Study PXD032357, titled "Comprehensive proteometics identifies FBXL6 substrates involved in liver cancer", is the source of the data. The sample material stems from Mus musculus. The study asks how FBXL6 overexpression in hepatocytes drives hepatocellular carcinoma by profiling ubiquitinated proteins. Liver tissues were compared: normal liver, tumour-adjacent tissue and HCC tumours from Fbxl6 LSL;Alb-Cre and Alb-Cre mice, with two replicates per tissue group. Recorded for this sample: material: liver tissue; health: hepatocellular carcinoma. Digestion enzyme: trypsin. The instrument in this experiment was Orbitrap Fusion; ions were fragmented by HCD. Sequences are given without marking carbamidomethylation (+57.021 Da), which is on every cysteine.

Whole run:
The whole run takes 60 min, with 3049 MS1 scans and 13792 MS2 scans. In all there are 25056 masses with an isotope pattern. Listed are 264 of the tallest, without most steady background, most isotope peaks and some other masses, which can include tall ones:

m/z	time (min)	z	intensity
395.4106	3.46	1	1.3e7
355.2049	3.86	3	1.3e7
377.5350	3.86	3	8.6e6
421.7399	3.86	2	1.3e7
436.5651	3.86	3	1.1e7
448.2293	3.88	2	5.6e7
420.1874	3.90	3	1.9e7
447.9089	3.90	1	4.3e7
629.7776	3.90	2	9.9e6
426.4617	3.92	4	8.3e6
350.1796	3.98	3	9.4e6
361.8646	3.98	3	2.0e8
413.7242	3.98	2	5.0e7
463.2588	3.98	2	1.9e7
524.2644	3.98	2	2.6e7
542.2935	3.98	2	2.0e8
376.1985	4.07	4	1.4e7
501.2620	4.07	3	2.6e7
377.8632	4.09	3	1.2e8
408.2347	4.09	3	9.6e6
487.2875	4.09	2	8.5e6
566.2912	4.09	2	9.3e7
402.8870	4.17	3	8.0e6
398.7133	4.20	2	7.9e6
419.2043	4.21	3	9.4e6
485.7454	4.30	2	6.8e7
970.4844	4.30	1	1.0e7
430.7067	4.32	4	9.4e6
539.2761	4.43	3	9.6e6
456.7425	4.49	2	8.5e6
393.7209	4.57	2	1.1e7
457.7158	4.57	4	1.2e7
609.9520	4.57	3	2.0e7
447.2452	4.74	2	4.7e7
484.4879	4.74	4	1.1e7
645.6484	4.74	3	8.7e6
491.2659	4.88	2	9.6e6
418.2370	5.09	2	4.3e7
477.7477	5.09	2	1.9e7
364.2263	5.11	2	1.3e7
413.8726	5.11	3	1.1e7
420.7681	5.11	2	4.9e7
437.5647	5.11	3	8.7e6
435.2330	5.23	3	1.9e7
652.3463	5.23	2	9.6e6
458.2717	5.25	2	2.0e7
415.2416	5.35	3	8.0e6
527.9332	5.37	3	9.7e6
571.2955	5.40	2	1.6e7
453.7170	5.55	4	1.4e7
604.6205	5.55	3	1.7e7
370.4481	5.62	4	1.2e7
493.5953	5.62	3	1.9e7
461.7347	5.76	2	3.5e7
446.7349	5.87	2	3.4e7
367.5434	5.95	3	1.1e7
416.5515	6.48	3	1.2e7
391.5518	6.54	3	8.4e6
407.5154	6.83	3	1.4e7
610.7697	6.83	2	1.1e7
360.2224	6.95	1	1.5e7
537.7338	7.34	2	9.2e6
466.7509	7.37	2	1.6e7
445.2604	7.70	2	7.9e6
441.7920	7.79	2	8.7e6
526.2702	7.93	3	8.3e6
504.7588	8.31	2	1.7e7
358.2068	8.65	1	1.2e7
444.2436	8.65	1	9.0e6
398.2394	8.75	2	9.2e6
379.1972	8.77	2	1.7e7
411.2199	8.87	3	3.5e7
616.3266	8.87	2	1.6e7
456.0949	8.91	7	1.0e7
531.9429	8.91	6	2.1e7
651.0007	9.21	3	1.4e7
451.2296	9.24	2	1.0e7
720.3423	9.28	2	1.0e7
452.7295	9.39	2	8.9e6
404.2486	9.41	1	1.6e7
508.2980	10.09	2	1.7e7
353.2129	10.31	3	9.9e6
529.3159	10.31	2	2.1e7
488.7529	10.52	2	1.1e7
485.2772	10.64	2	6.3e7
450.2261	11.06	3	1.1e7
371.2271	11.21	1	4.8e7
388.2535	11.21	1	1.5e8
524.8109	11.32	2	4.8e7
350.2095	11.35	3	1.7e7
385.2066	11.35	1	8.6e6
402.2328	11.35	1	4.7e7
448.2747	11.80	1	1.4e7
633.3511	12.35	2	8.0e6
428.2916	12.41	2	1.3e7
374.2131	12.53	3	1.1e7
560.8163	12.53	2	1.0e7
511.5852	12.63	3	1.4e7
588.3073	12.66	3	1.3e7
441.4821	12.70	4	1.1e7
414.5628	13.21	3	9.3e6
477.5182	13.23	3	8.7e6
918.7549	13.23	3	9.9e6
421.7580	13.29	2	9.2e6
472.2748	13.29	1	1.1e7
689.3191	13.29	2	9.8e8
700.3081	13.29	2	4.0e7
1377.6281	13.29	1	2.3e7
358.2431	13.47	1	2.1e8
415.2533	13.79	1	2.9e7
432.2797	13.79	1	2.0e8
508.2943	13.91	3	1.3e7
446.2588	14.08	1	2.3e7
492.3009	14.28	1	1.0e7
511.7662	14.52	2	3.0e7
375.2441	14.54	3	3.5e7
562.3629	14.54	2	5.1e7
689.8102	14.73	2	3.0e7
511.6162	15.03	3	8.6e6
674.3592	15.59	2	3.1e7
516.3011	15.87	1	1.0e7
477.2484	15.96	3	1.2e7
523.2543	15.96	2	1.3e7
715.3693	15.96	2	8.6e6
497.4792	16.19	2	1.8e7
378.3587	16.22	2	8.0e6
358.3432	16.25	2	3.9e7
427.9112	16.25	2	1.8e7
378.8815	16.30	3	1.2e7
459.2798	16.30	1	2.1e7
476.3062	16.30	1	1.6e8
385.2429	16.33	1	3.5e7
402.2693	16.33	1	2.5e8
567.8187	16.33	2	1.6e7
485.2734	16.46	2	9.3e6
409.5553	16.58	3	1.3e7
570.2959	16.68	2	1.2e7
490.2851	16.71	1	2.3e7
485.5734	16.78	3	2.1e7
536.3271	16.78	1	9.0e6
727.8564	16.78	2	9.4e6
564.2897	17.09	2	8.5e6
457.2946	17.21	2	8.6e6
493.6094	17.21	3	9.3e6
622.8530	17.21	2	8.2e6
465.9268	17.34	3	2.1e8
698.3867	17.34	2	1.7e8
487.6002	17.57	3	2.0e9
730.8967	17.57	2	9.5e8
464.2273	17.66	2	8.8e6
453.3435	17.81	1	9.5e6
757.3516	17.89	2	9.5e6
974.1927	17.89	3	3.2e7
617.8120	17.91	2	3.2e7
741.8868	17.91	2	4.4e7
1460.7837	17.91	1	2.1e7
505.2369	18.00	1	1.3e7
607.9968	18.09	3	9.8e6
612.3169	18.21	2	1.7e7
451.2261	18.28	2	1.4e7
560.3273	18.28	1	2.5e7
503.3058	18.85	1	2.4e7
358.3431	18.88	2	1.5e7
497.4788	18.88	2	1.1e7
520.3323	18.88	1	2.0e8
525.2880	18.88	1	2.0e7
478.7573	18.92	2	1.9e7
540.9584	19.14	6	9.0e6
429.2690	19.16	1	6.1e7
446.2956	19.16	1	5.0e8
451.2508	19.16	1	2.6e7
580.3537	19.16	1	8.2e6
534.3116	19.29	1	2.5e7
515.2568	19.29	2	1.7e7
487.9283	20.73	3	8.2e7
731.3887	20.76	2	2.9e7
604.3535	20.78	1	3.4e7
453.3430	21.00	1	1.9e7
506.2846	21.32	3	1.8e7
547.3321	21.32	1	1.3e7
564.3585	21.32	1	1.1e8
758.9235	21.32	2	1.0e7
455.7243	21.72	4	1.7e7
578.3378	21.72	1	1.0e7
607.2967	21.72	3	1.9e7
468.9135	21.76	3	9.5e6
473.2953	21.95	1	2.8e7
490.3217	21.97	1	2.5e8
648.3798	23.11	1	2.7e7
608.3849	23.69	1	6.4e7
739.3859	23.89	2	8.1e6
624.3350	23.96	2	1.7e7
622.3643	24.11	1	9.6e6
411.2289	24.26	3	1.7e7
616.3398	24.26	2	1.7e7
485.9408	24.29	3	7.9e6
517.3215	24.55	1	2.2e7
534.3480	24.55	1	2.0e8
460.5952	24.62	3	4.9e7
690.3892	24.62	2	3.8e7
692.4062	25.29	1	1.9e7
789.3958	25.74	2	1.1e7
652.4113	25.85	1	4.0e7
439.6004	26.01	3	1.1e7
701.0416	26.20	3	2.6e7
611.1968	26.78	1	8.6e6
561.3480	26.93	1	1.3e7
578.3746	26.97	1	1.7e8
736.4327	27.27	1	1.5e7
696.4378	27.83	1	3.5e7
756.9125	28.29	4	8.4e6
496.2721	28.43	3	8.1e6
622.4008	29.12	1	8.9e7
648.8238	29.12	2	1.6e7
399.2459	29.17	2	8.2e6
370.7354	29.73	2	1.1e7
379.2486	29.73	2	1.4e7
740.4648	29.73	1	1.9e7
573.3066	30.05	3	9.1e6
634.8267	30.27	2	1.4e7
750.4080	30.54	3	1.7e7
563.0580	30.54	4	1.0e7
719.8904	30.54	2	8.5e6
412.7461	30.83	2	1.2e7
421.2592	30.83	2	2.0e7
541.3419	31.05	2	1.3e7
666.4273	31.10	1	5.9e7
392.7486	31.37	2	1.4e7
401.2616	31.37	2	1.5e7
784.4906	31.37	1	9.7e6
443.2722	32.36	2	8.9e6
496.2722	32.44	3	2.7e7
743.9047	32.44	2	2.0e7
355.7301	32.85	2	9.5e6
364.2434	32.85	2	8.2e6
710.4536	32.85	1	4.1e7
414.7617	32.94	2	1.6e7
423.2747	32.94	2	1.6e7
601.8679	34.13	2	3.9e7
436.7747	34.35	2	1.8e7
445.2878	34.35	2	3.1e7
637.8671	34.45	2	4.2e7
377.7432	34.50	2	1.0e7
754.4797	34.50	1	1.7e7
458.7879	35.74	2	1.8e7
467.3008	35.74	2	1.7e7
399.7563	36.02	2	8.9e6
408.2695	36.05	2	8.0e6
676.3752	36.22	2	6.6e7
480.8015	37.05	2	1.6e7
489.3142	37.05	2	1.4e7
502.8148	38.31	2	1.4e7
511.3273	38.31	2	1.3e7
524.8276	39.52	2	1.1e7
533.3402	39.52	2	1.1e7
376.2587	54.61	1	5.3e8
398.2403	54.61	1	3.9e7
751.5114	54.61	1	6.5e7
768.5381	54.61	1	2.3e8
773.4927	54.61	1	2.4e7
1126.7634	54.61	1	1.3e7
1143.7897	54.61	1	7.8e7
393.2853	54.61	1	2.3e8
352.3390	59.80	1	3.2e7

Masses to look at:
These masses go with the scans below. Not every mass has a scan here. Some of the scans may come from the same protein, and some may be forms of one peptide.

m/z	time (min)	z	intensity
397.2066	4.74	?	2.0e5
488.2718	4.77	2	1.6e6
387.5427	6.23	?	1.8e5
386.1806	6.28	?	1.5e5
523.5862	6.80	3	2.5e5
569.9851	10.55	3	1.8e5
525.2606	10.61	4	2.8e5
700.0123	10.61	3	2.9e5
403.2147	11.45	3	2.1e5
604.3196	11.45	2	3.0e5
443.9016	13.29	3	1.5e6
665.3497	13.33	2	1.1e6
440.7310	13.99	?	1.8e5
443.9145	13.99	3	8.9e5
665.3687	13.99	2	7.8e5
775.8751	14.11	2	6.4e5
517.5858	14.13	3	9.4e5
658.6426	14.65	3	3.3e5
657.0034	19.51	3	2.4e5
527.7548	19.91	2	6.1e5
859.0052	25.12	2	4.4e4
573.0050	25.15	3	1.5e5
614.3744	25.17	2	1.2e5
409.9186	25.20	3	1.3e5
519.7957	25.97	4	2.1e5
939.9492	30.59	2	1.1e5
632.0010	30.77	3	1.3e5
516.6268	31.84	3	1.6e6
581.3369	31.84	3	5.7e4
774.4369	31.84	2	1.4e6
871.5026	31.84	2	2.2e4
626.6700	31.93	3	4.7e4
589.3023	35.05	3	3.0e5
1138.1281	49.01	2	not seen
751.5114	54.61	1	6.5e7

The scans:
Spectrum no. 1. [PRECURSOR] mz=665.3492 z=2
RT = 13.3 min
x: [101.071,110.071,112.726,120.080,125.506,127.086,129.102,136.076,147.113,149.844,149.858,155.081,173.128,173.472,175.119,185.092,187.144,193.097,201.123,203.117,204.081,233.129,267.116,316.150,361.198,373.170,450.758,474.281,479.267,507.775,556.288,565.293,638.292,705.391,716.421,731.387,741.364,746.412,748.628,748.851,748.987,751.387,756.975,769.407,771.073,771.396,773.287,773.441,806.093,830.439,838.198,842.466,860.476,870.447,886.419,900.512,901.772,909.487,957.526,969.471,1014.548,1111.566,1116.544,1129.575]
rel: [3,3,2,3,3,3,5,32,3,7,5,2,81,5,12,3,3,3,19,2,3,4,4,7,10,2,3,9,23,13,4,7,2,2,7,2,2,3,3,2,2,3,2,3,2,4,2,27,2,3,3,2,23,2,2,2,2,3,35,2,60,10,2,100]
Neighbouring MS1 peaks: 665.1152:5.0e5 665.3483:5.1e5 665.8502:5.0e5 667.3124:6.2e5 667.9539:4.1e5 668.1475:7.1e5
Sequences that fit:
- TVDGPSGK[GG]LWR	0.99
Protein: Glyceraldehyde-3-phosphate dehydrogenase (Gapdh, P16858)
Peak identities: y9 at 1129.575, a2 at 173.128, y8 at 1014.548, y7 at 957.526, y5 at 773.441, y7^2+ at 479.267, y6 at 860.476, b2 at 201.123, y8^2+ at 507.775, y1 at 175.119, y2 at 361.198, y9-H2O at 1111.566, y3 at 474.281, y4 at 716.421, y9^2+ at 565.293, b3 at 316.150, y9-H2O^2+ at 556.288, int GP-CO at 127.086, int PS at 185.092, int GP at 155.081, y6-H2O at 842.466, b4 at 373.170

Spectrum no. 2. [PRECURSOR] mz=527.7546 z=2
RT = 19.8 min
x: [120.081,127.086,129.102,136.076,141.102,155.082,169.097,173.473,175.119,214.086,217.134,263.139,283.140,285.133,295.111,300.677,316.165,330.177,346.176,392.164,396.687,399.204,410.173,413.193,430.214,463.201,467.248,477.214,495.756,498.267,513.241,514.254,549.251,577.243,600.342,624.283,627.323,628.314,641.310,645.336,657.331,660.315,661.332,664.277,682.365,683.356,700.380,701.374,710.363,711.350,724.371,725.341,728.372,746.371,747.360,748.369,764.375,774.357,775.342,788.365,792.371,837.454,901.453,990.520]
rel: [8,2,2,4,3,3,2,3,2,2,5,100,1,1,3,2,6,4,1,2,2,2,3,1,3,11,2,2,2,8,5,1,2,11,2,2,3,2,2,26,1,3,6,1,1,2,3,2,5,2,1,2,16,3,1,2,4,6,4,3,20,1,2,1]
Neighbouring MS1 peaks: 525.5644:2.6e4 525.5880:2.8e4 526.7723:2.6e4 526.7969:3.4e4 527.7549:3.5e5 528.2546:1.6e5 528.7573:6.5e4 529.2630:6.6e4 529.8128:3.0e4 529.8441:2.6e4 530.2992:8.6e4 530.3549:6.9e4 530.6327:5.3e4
Sequences that fit:
- K[GG]SPAFM[Oxidation]PF	0.98
Protein: Cytochrome P450 2F2 (Cyp2f2, P33267)
Peak identities: y2 at 263.139, b5 at 645.336, b6 at 792.371, b6-CH4SO at 728.372, int PAFM[Oxidation] at 463.201, Imm-F at 120.081, b4 at 498.267, int PAF at 316.165, y6-CH4SO at 661.332, b6-H2O at 774.357, b2 at 330.177, b6-NH3 at 775.342, a6 at 764.375, b5-H2O at 627.323, int FM[Oxidation] at 295.111, int PA-CO at 141.102, y3 at 410.173, int PA at 169.097, y3-H2O at 392.164, b6^2+ at 396.687, y7-CH4SO at 748.369, p-CH4SO^2+ at 495.756, b5-NH3 at 628.314, y3-CH4SO at 346.176

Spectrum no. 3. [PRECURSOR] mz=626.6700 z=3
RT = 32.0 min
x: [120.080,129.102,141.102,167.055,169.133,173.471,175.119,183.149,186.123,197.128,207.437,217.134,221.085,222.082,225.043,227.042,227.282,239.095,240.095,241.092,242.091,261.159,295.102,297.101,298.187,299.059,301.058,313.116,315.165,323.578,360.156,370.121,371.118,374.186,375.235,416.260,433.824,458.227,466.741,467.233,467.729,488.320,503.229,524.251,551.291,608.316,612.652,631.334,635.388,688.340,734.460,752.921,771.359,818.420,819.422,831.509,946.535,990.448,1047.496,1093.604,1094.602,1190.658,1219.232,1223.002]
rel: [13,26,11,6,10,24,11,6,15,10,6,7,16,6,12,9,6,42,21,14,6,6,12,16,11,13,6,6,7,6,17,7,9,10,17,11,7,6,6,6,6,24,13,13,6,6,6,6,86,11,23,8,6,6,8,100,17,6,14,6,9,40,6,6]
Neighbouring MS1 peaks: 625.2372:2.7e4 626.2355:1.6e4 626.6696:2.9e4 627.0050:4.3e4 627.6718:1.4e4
Sequences that fit:
- K[GG]MEGKPFDPVFILSR	0.95
Protein: Cytochrome P450 2F2 (Cyp2f2, P33267)
Peak identities: y7 at 831.509, y5 at 635.388, y10 at 1190.658, y4 at 488.320, y6 at 734.460, y8 at 946.535, y3 at 375.235, int PFD at 360.156, int GK at 186.123, b8 at 1047.496, b3 at 503.229, Imm-F at 120.080, b8^2+ at 524.251, y1 at 175.119, y7^2+ at 416.260, b5 at 688.340, int PV-CO at 169.133, int PV at 197.128, b2 at 374.186, y13^2+ at 752.921, int EGK at 315.165, y9 at 1093.604, b7^2+ at 466.741, int FI at 261.159, b7-NH3^2+ at 458.227

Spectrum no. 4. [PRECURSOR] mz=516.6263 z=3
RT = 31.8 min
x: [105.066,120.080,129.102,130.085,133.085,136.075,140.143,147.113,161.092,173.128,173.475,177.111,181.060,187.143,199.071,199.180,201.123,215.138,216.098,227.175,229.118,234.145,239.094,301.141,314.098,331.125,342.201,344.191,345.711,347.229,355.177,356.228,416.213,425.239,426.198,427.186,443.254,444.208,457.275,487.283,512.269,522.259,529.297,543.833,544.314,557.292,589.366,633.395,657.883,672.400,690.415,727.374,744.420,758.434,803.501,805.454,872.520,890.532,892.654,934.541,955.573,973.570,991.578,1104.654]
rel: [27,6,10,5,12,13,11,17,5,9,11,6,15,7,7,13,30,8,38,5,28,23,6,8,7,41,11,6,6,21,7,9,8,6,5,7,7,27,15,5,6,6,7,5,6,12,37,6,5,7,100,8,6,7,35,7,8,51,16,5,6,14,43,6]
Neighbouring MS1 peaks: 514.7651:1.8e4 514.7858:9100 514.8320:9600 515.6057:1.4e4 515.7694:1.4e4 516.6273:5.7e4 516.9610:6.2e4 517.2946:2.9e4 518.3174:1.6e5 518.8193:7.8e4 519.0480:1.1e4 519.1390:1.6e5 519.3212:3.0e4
Sequences that fit:
- SQDLLTSLTK[GG]LSK	0.99
Protein: Cytochrome P450 2F2 (Cyp2f2, P33267)
Peak identities: y5 at 690.415, y7 at 890.532, y8 at 991.578, b3 at 331.125, b2 at 216.098, y4 at 589.366, y6 at 803.501, int SL at 201.123, int DL at 229.118, b4 at 444.208, y2 at 234.145, y3 at 347.229, y1 at 147.113, int LTK[GG] at 457.275, y8-H2O at 973.570, int LL-CO at 199.180, b5 at 557.292, int DLL at 342.201, y1-H2O at 129.102, int SL-CO at 173.128, int K[GG]L at 356.228, y7-H2O at 872.520, a4 at 416.213, int LT at 215.138, a5 at 529.297, b2-NH3 at 199.071, b4-NH3 at 427.186, y5-H2O at 672.400, b3-NH3 at 314.098, int LT-CO at 187.143, int TK[GG] at 344.191, y9 at 1104.654, y5^2+ at 345.711, y1-NH3 at 130.085, y11-H2O^2+ at 657.883, b4-H2O at 426.198, int LL at 227.175, y9-H2O^2+ at 543.833, y8-H2O^2+ at 487.283

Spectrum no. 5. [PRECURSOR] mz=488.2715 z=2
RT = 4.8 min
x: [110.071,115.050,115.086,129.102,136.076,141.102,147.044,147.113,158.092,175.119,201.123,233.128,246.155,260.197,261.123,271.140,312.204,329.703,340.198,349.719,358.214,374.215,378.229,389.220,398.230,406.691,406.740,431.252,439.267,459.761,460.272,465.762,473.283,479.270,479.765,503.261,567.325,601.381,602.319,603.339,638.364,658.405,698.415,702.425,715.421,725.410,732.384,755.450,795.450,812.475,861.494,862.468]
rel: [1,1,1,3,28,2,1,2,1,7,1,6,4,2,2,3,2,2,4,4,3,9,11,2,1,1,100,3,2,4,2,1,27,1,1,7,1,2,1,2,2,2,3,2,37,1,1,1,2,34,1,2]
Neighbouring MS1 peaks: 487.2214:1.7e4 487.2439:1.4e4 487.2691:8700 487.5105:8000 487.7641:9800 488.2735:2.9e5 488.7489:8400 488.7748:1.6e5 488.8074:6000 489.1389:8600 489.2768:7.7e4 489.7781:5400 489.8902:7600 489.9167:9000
Sequences that fit:
- YPK[GG]VQAR	0.99
Protein: Cytochrome P450 2F2 (Cyp2f2, P33267)
Peak identities: y6^2+ at 406.740, y5 at 715.421, y6 at 812.475, Imm-Y at 136.076, y4 at 473.283, y3 at 374.215, b3 at 503.261, y1 at 175.119, a2 at 233.128, int PK[GG] at 340.198, y2 at 246.155, y5^2+ at 358.214, b2 at 261.123, int PK[GG]V at 439.267, int PK[GG]-CO at 312.204, y6-NH3 at 795.450, int PK[GG]VQA at 638.364, int PK[GG]VQ at 567.325, y6-NH3^2+ at 398.230, p-H2O^2+ at 479.270, y1-NH3 at 158.092

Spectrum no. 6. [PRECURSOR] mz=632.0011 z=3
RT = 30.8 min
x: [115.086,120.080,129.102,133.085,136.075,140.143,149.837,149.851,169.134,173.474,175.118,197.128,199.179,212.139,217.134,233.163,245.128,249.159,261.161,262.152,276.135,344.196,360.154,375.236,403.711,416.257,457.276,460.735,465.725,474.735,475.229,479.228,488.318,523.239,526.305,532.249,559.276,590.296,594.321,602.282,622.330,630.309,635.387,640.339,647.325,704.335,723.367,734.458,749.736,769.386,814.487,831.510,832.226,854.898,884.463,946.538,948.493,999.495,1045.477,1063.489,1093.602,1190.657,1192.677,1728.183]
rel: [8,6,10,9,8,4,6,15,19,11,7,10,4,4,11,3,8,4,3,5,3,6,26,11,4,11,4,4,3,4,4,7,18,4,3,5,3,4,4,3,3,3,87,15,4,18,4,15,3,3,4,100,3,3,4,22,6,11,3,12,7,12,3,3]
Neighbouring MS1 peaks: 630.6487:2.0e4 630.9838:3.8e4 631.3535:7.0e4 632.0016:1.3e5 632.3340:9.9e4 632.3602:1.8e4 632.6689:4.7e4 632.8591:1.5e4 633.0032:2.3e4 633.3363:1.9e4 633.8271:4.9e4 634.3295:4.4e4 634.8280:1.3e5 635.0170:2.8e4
Compared with scan 3, this peptide measures about 15.99 Da heavier. The peaks in common include scan 3's y4, y5, y6, y7, y7^2+, y8, y9 and y10. Shifted by that mass, divided by the ion's charge: scan 3's b5 to 704.335, b7^2+ to 474.735, b8 to 1063.489, b8^2+ to 532.249.
Sequences that fit:
- KM[Oxidation]EGK[GG]PFDPVFILSR	0.98
Protein: Cytochrome P450 2F2 (Cyp2f2, P33267)
Peak identities: y7 at 831.510, y5 at 635.387, int PFD at 360.154, y8 at 946.538, int PV-CO at 169.134, b5 at 704.335, y4 at 488.318, y6 at 734.458, b5-CH4SO at 640.339, b8 at 1063.489, y10 at 1190.657, y7^2+ at 416.257, b8-CH4SO at 999.495, y3 at 375.236, int PV at 197.128, y2-NH3 at 245.128, y9 at 1093.602, y1 at 175.118, int PVF at 344.196, Imm-F at 120.080, y2 at 262.152, b8^2+ at 532.249, b7^2+ at 474.735, y7-NH3 at 814.487, b8-H2O^2+ at 523.239, b7-CH4SO at 884.463, b2-CH4SO at 212.139, b2 at 276.135, int FI-CO at 233.163, b10^2+ at 630.309, int FI at 261.161, b7-H2O^2+ at 465.725, b8-H2O at 1045.477

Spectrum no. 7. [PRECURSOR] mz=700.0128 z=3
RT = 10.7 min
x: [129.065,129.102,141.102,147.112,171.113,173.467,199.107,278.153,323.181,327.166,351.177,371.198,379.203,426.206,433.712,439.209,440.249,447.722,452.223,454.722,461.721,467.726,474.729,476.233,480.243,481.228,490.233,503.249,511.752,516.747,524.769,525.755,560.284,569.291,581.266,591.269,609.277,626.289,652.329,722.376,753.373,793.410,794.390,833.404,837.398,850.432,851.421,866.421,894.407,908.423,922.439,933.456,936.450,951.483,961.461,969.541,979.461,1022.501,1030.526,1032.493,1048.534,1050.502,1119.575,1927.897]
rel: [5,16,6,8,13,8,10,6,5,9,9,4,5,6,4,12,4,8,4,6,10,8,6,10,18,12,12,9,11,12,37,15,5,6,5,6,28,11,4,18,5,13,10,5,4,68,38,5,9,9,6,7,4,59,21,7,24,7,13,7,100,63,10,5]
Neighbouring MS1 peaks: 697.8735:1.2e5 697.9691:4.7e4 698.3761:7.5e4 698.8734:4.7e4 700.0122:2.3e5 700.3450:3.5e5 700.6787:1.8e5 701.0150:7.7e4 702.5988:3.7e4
Sequences that fit:
- GVGHEEK[GG]GAAPTGAIETTMK	0.99
Protein: T-cell-specific guanine nucleotide triphosphate-binding protein 1 (Tgtp1, Q62293)
Peak identities: y10 at 1048.534, y8 at 850.432, b10 at 1050.502, y9 at 951.483, b17-H2O^2+ at 851.421, y10^2+ at 524.769, b9 at 979.461, b9-H2O at 961.461, y4 at 480.243, y6 at 722.376, a2 at 129.102, b10^2+ at 525.755, y7 at 793.410, int PT-CO at 171.113, y10-H2O at 1030.526, b10-H2O^2+ at 516.747, b9^2+ at 490.233, b9-H2O^2+ at 481.228, y11 at 1119.575, int PT at 199.107, int APTG at 327.166, b4 at 351.177, b8 at 908.423, y1 at 147.112, y9-NH3^2+ at 467.726, a10 at 1022.501, y9-H2O at 933.456, b10-H2O at 1032.493, int PTGAIE at 569.291, b8^2+ at 454.722, y2 at 278.153, b7^2+ at 426.206, y5-H2O at 591.269, a4 at 323.181, int GA at 129.065, y11^2+ at 560.284, y3 at 379.203, b7-H2O at 833.404, int PTGAI at 440.249

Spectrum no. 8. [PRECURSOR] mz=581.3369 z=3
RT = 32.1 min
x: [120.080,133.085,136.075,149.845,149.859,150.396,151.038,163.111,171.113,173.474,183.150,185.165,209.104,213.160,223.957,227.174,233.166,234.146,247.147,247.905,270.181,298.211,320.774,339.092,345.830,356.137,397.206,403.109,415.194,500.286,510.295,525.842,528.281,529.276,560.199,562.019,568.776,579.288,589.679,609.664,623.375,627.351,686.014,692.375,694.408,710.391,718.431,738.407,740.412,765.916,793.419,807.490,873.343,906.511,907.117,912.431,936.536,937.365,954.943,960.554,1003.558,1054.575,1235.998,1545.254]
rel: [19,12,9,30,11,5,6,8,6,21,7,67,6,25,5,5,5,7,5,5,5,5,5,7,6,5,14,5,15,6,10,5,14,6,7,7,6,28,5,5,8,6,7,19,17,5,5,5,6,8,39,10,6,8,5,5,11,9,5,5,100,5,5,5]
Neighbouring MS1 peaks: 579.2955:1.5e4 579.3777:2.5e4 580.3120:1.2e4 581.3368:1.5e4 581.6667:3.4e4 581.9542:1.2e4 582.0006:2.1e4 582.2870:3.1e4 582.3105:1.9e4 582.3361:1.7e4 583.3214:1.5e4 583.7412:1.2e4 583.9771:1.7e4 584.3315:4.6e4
Sequences that fit:
- LVINGK[GG]PITIFQER	0.90
Protein: Glyceraldehyde-3-phosphate dehydrogenase (Gapdh, P16858)
Peak identities: y8 at 1003.558, a2 at 185.165, y6 at 793.419, y4 at 579.288, b2 at 213.160, y5 at 692.375, Imm-F at 120.080, y3-NH3 at 415.194, y7 at 906.511

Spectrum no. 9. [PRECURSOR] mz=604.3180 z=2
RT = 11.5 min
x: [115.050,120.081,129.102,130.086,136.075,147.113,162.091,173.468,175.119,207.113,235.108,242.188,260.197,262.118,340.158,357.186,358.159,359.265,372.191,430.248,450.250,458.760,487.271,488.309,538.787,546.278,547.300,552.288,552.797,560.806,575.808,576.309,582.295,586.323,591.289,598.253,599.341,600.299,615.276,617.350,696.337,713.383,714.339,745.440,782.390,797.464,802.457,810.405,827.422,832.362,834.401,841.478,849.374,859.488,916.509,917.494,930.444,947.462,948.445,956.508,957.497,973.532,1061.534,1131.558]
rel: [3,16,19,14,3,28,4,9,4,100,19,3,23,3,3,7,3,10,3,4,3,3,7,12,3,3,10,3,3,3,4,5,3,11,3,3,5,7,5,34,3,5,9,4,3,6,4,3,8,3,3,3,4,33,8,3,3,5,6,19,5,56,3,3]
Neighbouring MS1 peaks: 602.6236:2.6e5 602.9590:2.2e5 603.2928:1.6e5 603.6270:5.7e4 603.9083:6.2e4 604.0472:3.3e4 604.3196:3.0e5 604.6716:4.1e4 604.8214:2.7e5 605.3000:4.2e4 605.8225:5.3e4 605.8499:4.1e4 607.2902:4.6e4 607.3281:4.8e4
Sequences that fit:
- SFNK[GG]EEVLK	0.99
Protein: T-cell-specific guanine nucleotide triphosphate-binding protein 1 (Tgtp1, Q62293)
Peak identities: a2 at 207.113, y7 at 973.532, y5 at 617.350, y6 at 859.488, y1 at 147.113, y2 at 260.197, b2 at 235.108, y1-H2O at 129.102, y7-NH3 at 956.508, Imm-F at 120.081, y1-NH3 at 130.086, y4 at 488.309, y3 at 359.265, int NK[GG] at 357.186, y7^2+ at 487.271, int K[GG]EEV at 600.299, b7 at 948.445, y5-H2O at 599.341, int NK[GG]EE at 615.276, y6^2+ at 430.248, b6 at 849.374, y8^2+ at 560.806, y2-H2O at 242.188, y8-NH3^2+ at 552.288, int EEV at 358.159, b8 at 1061.534, b4 at 591.289, y6-H2O at 841.478, int FN at 262.118

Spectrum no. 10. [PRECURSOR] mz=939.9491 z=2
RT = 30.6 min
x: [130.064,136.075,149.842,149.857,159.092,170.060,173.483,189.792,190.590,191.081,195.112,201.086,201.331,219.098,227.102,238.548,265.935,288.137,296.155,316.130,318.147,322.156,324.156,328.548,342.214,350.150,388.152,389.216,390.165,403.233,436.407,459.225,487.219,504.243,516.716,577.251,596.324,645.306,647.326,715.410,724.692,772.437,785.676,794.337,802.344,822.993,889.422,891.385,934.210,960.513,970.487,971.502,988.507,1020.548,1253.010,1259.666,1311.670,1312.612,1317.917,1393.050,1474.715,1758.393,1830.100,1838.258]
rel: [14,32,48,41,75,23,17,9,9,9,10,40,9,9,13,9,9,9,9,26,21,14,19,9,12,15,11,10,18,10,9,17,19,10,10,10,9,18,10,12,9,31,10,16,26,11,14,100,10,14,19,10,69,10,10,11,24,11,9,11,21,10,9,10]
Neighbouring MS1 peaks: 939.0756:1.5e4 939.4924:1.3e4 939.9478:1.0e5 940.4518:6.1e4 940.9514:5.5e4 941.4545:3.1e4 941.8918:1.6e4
Sequences that fit:
- K[GG]VGPYISEPPEYWEA	0.99
Protein: T-cell-specific guanine nucleotide triphosphate-binding protein 1 (Tgtp1, Q62293)
Peak identities: y7 at 891.385, Imm-W at 159.092, b8 at 988.507, y2-H2O at 201.086, Imm-Y at 136.075, b6 at 772.437, int PPEYWE at 802.344, int WE at 316.130, b11 at 1311.670, int GPY at 318.147, b12 at 1474.715, int EPP at 324.156, b8-H2O at 970.487, int PPEY at 487.219, int PEY at 390.165, y6 at 794.337, int YW at 350.150, a8 at 960.513, int YW-CO at 322.156, int EP at 227.102, b2 at 342.214, b8-NH3 at 971.502, b11-H2O^2+ at 647.326, int PP at 195.112, y2 at 219.098

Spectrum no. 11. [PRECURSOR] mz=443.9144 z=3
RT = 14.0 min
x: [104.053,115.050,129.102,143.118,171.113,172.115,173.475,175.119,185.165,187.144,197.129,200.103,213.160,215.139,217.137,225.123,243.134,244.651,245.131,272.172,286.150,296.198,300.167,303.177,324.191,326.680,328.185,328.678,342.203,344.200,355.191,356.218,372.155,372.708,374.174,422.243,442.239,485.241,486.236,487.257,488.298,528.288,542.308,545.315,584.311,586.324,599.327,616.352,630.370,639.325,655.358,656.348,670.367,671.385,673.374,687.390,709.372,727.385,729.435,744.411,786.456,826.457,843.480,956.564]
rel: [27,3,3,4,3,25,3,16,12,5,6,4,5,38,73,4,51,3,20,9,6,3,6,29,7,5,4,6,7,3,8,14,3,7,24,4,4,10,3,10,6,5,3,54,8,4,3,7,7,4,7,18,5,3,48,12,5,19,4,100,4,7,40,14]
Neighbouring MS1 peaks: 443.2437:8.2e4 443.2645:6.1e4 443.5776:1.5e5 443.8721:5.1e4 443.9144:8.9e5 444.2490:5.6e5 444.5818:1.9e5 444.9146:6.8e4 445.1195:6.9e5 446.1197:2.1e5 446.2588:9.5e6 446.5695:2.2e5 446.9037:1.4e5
Sequences that fit:
- MLELVAQK[GG]QR	0.99
Protein: UBX domain-containing protein 1 (Ubxn1, Q922Y1)
Peak identities: y5 at 744.411, a2 at 217.137, y3 at 545.315, int LE at 243.134, y4 at 673.374, y6 at 843.480, int LE-CO at 215.139, y2 at 303.177, Imm-M at 104.053, b3 at 374.174, b2 at 245.131, y5-NH3 at 727.385, y4-NH3 at 656.348, y1 at 175.119, y7 at 956.564, int LEL at 356.218, int LV-CO at 185.165, b4 at 487.257, int ELV at 342.203, y4-H2O at 655.358, y5^2+ at 372.708, int ELV-H2O at 324.191, y6-NH3 at 826.457, y4-NH3^2+ at 328.678, y2-NH3 at 286.150, int LV at 213.160, y3-NH3 at 528.288, int AQK[GG] at 442.239, int LE-H2O at 225.123, int AQ at 200.103, b5 at 586.324, y6^2+ at 422.243, int VA-CO at 143.118, int VA at 171.113

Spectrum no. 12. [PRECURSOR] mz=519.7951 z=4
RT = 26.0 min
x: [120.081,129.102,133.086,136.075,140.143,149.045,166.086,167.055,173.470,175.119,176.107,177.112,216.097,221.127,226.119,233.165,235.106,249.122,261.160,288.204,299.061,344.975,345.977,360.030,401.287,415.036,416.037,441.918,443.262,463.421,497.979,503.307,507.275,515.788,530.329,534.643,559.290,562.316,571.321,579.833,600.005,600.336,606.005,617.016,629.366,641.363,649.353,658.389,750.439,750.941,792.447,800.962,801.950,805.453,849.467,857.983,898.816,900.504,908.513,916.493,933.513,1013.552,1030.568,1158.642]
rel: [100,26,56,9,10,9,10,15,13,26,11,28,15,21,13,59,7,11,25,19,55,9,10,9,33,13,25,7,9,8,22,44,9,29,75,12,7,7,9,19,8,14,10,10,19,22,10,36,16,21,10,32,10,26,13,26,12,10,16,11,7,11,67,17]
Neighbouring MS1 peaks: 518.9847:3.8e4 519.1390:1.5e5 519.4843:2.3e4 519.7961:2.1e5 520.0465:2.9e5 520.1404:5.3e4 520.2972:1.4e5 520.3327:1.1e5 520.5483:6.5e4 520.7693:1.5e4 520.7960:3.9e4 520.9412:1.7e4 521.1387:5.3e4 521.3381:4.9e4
Sequences that fit:
- IFTNTK[GG]VKPQFQEILR	0.99
Protein: RAB11-binding protein RELCH (Relch, Q148V7)
Peak identities: Imm-F at 120.081, y4 at 530.329, y8 at 1030.568, a2 at 233.165, y5 at 658.389, y3 at 401.287, y12^2+ at 800.962, y8^2+ at 515.788, y13^2+ at 857.983, y6 at 805.453, y1 at 175.119, b2 at 261.160, y5-NH3 at 641.363, y11^2+ 13C at 750.941, int FT-CO at 221.127, y9^2+ at 579.833, y2 at 288.204, y10^2+ at 629.366, y11^2+ at 750.439, y14^2+ at 908.513, int TN at 216.097, int PQ at 226.119, y13-NH3^2+ at 849.467, y8-NH3 at 1013.552, y7-NH3 at 916.493, int FT at 249.122, y14^3+ at 606.005, y12-NH3^2+ at 792.447, int TK[GG]V at 443.262, y9-NH3^2+ at 571.321, y8-NH3^2+ at 507.275, y7 at 933.513

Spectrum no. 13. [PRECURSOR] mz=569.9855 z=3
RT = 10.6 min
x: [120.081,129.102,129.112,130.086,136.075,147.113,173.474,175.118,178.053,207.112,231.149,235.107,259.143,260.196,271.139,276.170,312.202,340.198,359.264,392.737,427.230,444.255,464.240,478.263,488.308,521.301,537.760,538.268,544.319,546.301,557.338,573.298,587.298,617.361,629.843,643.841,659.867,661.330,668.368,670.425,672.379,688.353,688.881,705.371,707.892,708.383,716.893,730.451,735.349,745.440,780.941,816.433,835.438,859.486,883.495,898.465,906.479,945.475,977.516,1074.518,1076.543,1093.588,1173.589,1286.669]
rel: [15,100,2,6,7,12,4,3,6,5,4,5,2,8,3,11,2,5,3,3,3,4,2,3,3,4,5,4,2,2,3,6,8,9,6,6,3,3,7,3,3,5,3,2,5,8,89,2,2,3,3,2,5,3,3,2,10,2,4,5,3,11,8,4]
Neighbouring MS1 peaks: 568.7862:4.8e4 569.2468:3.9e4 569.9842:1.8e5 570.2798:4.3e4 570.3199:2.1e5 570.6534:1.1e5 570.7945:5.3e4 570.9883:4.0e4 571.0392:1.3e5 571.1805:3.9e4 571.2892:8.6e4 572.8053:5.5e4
Compared with scan 9, the neutral mass is about 500.31 Da heavier. Shared peaks include scan 9's y1, y2, y3 and y4.
Sequences that fit:
- FKPK[GG]SFNKEEVLK	0.98
Protein: T-cell-specific guanine nucleotide triphosphate-binding protein 1 (Tgtp1, Q62293)
Peak identities: y1-H2O at 129.102, y11^2+ at 716.893, Imm-F at 120.081, y1 at 147.113, b2 at 276.170, y9 at 1093.588, y2 at 260.196, y11-NH3^2+ at 708.383, y10^2+ at 668.368, y1-NH3 at 130.086, int PK[GG] at 340.198, int SF-CO at 207.112, y11-H2O^2+ at 707.892, int SF at 235.107, y3 at 359.264, y12^2+ at 780.941, y7 at 859.486, y4 at 488.308, y11^3+ at 478.263, y6 at 745.440, int PK[GG]S at 427.230, int PK[GG]SFNK at 816.433, b2-NH3 at 259.143, int PK[GG]-CO at 312.202, b8^2+ at 546.301

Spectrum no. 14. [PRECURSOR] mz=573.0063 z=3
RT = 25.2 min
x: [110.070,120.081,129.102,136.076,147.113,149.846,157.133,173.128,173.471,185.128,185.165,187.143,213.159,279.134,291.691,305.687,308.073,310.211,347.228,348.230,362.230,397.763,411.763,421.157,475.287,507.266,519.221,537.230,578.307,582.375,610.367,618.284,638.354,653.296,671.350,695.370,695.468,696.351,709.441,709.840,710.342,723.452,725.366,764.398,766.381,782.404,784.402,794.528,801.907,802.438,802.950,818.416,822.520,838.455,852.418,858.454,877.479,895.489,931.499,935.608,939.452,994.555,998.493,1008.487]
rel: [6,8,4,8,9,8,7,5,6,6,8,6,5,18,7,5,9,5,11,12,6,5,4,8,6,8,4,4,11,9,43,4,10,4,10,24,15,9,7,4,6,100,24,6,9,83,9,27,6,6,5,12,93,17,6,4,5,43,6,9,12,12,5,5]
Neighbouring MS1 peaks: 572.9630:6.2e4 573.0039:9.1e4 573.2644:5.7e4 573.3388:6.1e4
Sequences that fit:
- LGSRPVIVLSGYQTVK	0.99
Protein: Cytochrome P450 2F2 (Cyp2f2, P33267)
Peak identities: b7 at 723.452, b8 at 822.520, y7 at 782.404, y8 at 895.489, b6 at 610.367, a8 at 794.528, y6 at 695.370, y9 at 994.555, y3 at 347.228, y5 at 638.354, a6 at 582.375, b9 at 935.608, y1 at 147.113, Imm-Y at 136.076, int VI-CO at 185.165, y4 at 475.287, b7^2+ at 362.230, y7-H2O at 764.398, y8-H2O at 877.479, int PVI at 310.211, b6^2+ at 305.687, int VI at 213.159, b8^2+ at 411.763, y1-H2O at 129.102

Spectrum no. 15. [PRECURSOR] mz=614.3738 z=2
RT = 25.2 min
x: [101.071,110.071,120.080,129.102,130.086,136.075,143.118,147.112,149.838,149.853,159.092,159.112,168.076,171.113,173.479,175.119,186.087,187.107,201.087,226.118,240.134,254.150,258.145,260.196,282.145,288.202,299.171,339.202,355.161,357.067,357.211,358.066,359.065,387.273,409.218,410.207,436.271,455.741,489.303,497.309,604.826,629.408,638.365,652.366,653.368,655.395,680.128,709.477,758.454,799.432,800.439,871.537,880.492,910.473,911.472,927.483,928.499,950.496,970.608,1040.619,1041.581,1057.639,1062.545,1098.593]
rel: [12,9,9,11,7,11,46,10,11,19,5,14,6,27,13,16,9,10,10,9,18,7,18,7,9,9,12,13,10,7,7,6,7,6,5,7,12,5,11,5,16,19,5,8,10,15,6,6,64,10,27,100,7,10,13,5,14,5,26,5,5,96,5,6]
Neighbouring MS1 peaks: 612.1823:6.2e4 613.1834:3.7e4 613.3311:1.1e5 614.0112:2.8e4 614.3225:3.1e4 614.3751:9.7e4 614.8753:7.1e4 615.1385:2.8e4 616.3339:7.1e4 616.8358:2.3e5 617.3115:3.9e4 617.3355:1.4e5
Sequences that fit:
- AVSVIEK[GG]VLR	0.99
Protein: T-cell-specific guanine nucleotide triphosphate-binding protein 1 (Tgtp1, Q62293)
Peak identities: y6 at 871.537, y8 at 1057.639, y5 at 758.454, a2 at 143.118, b2 at 171.113, y7 at 970.608, y4 at 629.408, b3-H2O at 240.134, b3 at 258.145, y1 at 175.119, int VS-CO at 159.112, b4-H2O at 339.202, y6^2+ at 436.271, int VS at 187.107, y2 at 288.202, b4 at 357.211, y3 at 387.273, y8-NH3 at 1040.619

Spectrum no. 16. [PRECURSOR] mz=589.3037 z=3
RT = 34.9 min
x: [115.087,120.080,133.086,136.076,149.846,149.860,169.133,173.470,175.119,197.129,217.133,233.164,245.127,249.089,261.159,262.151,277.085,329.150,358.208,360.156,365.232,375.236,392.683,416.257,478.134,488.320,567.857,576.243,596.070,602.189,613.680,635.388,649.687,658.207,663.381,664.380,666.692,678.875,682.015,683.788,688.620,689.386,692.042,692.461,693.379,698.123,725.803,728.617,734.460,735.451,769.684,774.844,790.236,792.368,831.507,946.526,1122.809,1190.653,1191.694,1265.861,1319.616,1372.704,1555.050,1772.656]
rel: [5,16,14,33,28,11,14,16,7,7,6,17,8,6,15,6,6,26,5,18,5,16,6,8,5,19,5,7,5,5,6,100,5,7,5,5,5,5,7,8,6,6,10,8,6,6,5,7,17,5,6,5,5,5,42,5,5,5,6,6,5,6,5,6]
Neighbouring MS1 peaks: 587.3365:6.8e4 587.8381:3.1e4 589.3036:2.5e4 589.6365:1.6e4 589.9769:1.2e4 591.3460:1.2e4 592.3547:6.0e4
Against scan 6, the neutral mass is about 128.09 Da lighter. The peaks in common include that scan's y3, y4, y5, y6, y7, y7^2+, y8 and y10. Shifted by that mass: that scan's b5 to 576.243 (b4 here).
Sequences that fit:
- M[Oxidation]EGK[GG]PFDPVFILSR	0.99
Protein: Cytochrome P450 2F2 (Cyp2f2, P33267)
Peak identities: y5 at 635.388, y7 at 831.507, y4 at 488.320, int PFD at 360.156, y6 at 734.460, y3 at 375.236, Imm-F at 120.080, y7^2+ at 416.257, y2-NH3 at 245.127, b4 at 576.243, y1 at 175.119, a2 at 249.089, b2 at 277.085, y2 at 262.151, y8 at 946.526, y3-NH3 at 358.208, y10 at 1190.653

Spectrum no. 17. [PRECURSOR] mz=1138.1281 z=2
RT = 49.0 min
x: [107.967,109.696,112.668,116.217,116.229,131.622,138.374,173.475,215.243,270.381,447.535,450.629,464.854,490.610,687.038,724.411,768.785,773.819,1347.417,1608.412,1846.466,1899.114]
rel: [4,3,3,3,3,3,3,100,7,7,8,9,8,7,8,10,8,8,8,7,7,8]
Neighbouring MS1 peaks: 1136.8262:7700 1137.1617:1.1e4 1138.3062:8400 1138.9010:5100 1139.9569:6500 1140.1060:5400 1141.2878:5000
Sequences that fit: unassigned

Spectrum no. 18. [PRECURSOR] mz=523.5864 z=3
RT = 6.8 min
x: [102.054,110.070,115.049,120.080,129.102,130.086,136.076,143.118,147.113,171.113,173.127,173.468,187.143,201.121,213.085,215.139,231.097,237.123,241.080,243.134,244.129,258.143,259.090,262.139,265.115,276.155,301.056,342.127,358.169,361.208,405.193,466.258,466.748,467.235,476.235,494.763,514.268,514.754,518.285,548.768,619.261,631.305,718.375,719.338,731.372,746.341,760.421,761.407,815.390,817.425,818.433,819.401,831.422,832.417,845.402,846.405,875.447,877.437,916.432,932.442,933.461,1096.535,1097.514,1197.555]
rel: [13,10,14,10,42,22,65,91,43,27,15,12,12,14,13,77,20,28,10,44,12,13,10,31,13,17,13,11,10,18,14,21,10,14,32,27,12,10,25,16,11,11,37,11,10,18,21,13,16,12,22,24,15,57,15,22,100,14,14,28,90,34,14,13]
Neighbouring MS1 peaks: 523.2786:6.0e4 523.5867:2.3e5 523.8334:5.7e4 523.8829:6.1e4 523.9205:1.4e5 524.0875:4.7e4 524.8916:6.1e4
Sequences that fit:
- LEETYTNK[GG]DVDK	0.99
Protein: Hydroxymethylglutaryl-CoA synthase, mitochondrial (Hmgcs2, P54869)
Peak identities: y7 at 933.461, a2 at 215.139, Imm-Y at 136.076, y6 at 832.417, b2 at 243.134, y1 at 147.113, y1-H2O at 129.102, y5 at 718.375, y8 at 1096.535, y4 at 476.235, y2 at 262.139, y1-NH3 at 130.086, int ET at 231.097, y3 at 361.208, y8^2+ at 548.768, y6-NH3 at 815.390, y7-NH3 at 916.432, y7^2+ at 467.235, Imm-E at 102.054, y2-H2O at 244.129, int K[GG]D at 358.169

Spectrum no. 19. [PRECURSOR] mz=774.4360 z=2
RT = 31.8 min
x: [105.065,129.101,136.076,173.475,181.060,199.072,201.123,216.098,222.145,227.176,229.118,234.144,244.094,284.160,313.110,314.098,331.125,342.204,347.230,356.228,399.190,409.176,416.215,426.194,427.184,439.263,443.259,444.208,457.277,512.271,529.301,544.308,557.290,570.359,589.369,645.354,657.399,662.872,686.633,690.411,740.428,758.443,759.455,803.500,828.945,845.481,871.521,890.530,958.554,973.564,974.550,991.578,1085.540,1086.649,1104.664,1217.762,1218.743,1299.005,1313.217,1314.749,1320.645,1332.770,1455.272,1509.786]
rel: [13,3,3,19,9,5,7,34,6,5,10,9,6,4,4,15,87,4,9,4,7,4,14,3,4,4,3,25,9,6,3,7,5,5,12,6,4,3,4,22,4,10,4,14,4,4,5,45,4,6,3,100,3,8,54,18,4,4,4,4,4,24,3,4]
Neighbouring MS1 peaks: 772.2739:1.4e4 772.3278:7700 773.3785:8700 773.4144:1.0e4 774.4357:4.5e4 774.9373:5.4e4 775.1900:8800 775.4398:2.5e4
The same neutral mass as scan 4, at another charge and at about the same time. The peaks in common include scan 4's y2, y3, y4, y5, y6, y7, y8 and y9.
Sequences that fit:
- SQDLLTSLTK[GG]LSK	0.99
Protein: Cytochrome P450 2F2 (Cyp2f2, P33267)
Peak identities: y8 at 991.578, b3 at 331.125, y9 at 1104.664, y7 at 890.530, b2 at 216.098, b4 at 444.208, y11 at 1332.770, y5 at 690.411, y10 at 1217.762, b3-NH3 at 314.098, a4 at 416.215, y6 at 803.500, y4 at 589.369, int DL at 229.118, y2 at 234.144, int LTK[GG] at 457.277, y3 at 347.230, y9-H2O at 1086.649, int SL at 201.123, int SLTK[GG] at 544.308, int QD at 244.094, y8-H2O at 973.564, b5 at 557.290, b2-NH3 at 199.072, int LL at 227.176, int LTK[GG]L at 570.359, b3-H2O at 313.110, int LTK[GG]-H2O at 439.263, b4-NH3 at 427.184, int K[GG]L at 356.228, int DLL at 342.204, y8-NH3 at 974.550, b4-H2O at 426.194, a5 at 529.301, int K[GG]LS at 443.259, y1-H2O at 129.101

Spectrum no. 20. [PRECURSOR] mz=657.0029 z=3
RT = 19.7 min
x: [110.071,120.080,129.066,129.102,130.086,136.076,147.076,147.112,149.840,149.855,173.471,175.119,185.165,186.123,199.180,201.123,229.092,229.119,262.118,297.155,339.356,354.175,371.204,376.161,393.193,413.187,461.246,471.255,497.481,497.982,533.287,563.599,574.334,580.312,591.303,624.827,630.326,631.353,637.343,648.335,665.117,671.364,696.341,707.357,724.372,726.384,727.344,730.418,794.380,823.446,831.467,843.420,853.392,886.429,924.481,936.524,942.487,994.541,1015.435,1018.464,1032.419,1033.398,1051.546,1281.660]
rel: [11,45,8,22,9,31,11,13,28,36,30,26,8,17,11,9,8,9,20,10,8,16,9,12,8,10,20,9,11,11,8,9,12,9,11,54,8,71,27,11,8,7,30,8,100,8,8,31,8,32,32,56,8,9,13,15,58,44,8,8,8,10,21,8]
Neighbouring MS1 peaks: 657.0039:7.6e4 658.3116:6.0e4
Sequences that fit:
- FNNVEAGK[GG]YTVGLGQTR via the M+1 peak	0.99
Protein: Hydroxymethylglutaryl-CoA synthase, mitochondrial (Hmgcs2, P54869)
Peak identities: y6 at 631.353, Imm-F at 120.080, y8 at 831.467, Imm-Y at 136.076, y7 at 730.418, y1 at 175.119, b2 at 262.118, y4 at 461.246, b3 at 376.161, y5 at 574.334, int AGK[GG] at 371.204

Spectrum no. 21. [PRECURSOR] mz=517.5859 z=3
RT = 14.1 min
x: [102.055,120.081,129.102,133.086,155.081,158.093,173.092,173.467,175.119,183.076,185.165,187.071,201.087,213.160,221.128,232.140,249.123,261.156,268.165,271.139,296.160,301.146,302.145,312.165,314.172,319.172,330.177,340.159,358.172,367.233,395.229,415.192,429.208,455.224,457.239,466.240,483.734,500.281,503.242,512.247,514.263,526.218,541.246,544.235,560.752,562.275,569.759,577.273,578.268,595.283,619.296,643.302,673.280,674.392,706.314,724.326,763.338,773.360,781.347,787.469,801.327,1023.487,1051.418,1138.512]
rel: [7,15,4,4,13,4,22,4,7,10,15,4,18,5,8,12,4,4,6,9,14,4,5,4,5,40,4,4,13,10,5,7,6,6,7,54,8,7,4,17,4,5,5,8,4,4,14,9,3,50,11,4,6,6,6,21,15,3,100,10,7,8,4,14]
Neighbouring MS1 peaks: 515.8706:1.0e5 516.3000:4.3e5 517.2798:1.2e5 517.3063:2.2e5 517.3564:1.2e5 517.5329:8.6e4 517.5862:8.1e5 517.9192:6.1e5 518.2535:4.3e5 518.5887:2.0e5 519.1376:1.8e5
Sequences that fit:
- EALVDK[GG]GEEFSGR	0.99
Protein: Cytochrome P450 2F2 (Cyp2f2, P33267)
Peak identities: y7 at 781.347, y4 at 466.240, y5 at 595.283, y3 at 319.172, a2 at 173.092, y6 at 724.326, b2 at 201.087, y8^2+ at 512.247, int LV-CO at 185.165, y7-H2O at 763.338, Imm-F at 120.081, y9^2+ at 569.759, b3-H2O at 296.160, y9 at 1138.512, int DK[GG] at 358.172, y2 at 232.140, y10^2+ at 619.296, b2-H2O at 183.076, y5-H2O at 577.273, y8 at 1023.487, int DK[GG]GE at 544.235, a1 at 102.055, int VDK[GG] at 457.239, y1 at 175.119, int DK[GG]G at 415.192, int K[GG]GE at 429.208, y6-H2O at 706.314, b4-H2O at 395.229, int LV at 213.160, b3 at 314.172, y3-NH3 at 302.145, y9-H2O^2+ at 560.752, y8-H2O^2+ at 503.242, int DK[GG]-CO at 330.177, y1-NH3 at 158.093, int GE at 187.071, int VDK[GG]G at 514.263

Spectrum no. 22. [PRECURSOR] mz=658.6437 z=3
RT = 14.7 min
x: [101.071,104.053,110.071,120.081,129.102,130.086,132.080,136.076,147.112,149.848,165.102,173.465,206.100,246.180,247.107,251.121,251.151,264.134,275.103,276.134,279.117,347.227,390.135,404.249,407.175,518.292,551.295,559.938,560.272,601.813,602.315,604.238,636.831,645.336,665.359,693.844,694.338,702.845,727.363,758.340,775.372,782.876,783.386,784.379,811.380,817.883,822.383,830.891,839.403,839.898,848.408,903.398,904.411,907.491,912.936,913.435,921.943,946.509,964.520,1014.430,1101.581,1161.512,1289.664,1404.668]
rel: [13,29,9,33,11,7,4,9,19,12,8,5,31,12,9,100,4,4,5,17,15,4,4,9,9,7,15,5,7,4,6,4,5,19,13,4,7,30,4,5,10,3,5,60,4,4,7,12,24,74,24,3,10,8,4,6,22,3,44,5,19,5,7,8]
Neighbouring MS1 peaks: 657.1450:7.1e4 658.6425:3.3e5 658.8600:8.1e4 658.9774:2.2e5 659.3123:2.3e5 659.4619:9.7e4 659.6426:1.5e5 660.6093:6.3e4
Sequences that fit:
- MFQYDSTHGK[GG]FNGTVK	0.99
Protein: Glyceraldehyde-3-phosphate dehydrogenase (Gapdh, P16858)
Peak identities: a2 at 251.121, y14-NH3^2+ at 839.898, y13^2+ at 784.379, y8 at 964.520, Imm-F at 120.081, y12^2+ at 702.845, Imm-M at 104.053, y14-H2O^2+ at 839.403, y14^2+ at 848.408, y15^2+ at 921.943, y1 at 147.112, y9 at 1101.581, y11^2+ at 645.336, int FQ at 276.134, b2 at 279.117, y9^2+ at 551.295, Imm-Q at 101.071, y6 at 665.359, y2 at 246.180, y1-H2O at 129.102, y13-H2O^2+ at 775.372, Imm-H at 110.071, b3 at 407.175, y4 at 404.249, Imm-Y at 136.076, y7 at 907.491, y12 at 1404.668, y12-NH3^2+ at 694.338, y1-NH3 at 130.086, y11 at 1289.664, y5 at 518.292, y10^2+ 13C at 602.315, y15-NH3^2+ at 913.435, y15-H2O^2+ at 912.936, y12-H2O^2+ at 693.844, y10^2+ at 601.813, y3 at 347.227, y8-H2O at 946.509

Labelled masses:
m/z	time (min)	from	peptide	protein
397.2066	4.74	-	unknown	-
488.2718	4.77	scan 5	YPK[GG]VQAR	Cyp2f2
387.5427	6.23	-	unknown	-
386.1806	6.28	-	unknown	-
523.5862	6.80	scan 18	LEETYTNK[GG]DVDK	Hmgcs2
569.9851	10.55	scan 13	FKPK[GG]SFNKEEVLK	Tgtp1
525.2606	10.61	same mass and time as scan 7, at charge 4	GVGHEEK[GG]GAAPTGAIETTMK	Tgtp1
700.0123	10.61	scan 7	GVGHEEK[GG]GAAPTGAIETTMK	Tgtp1
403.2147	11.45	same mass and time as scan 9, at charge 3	SFNK[GG]EEVLK	Tgtp1
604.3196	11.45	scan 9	SFNK[GG]EEVLK	Tgtp1
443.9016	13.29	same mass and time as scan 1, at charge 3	TVDGPSGK[GG]LWR	Gapdh
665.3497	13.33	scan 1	TVDGPSGK[GG]LWR	Gapdh
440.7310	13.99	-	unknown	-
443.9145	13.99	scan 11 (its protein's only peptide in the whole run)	MLELVAQK[GG]QR	Ubxn1 (rests on one peptide)
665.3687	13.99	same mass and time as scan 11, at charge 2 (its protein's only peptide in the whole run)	MLELVAQK[GG]QR	Ubxn1 (rests on one peptide)
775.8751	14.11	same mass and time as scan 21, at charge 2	EALVDK[GG]GEEFSGR	Cyp2f2
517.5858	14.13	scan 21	EALVDK[GG]GEEFSGR	Cyp2f2
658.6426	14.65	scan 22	MFQYDSTHGK[GG]FNGTVK	Gapdh
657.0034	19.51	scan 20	FNNVEAGK[GG]YTVGLGQTR via the M+1 peak	Hmgcs2
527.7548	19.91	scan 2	K[GG]SPAFM[Oxidation]PF	Cyp2f2
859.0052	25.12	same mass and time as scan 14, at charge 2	LGSRPVIVLSGYQTVK	Cyp2f2
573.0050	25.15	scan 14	LGSRPVIVLSGYQTVK	Cyp2f2
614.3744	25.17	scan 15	AVSVIEK[GG]VLR	Tgtp1
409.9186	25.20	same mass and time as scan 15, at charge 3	AVSVIEK[GG]VLR	Tgtp1
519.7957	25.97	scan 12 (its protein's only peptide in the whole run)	IFTNTK[GG]VKPQFQEILR	Relch (rests on one peptide)
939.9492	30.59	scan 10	K[GG]VGPYISEPPEYWEA	Tgtp1
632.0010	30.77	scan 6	KM[Oxidation]EGK[GG]PFDPVFILSR	Cyp2f2
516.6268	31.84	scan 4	SQDLLTSLTK[GG]LSK	Cyp2f2
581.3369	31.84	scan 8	LVINGK[GG]PITIFQER	Gapdh
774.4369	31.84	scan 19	SQDLLTSLTK[GG]LSK	Cyp2f2
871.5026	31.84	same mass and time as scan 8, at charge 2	LVINGK[GG]PITIFQER	Gapdh
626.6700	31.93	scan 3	K[GG]MEGKPFDPVFILSR	Cyp2f2
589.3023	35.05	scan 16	M[Oxidation]EGK[GG]PFDPVFILSR	Cyp2f2
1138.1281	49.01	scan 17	unknown	-
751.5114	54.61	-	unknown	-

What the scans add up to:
- Scans 1, 8 and 22: 3 peptides of Glyceraldehyde-3-phosphate dehydrogenase (Gapdh, P16858). These scans cover residues 44-59, 65-78 and 185-195 of its 333 residues.
- Scans 2, 3, 4, 5, 6, 14, 16, 19 and 21: 7 peptides of Cytochrome P450 2F2 (Cyp2f2, P33267). These scans cover residues 48-60, 70-98, 159-173, 317-323 and 422-429 of its 491 residues.
- Scans 7, 9, 10, 13 and 15: 5 peptides of T-cell-specific guanine nucleotide triphosphate-binding protein 1 (Tgtp1, Q62293). These scans cover residues 41-50, 78-97, 182-194 and 401-415 of its 415 residues.
- Scans 18 and 20: 2 peptides of Hydroxymethylglutaryl-CoA synthase, mitochondrial (Hmgcs2, P54869). These scans cover residues 76-92 and 343-354 of its 508 residues.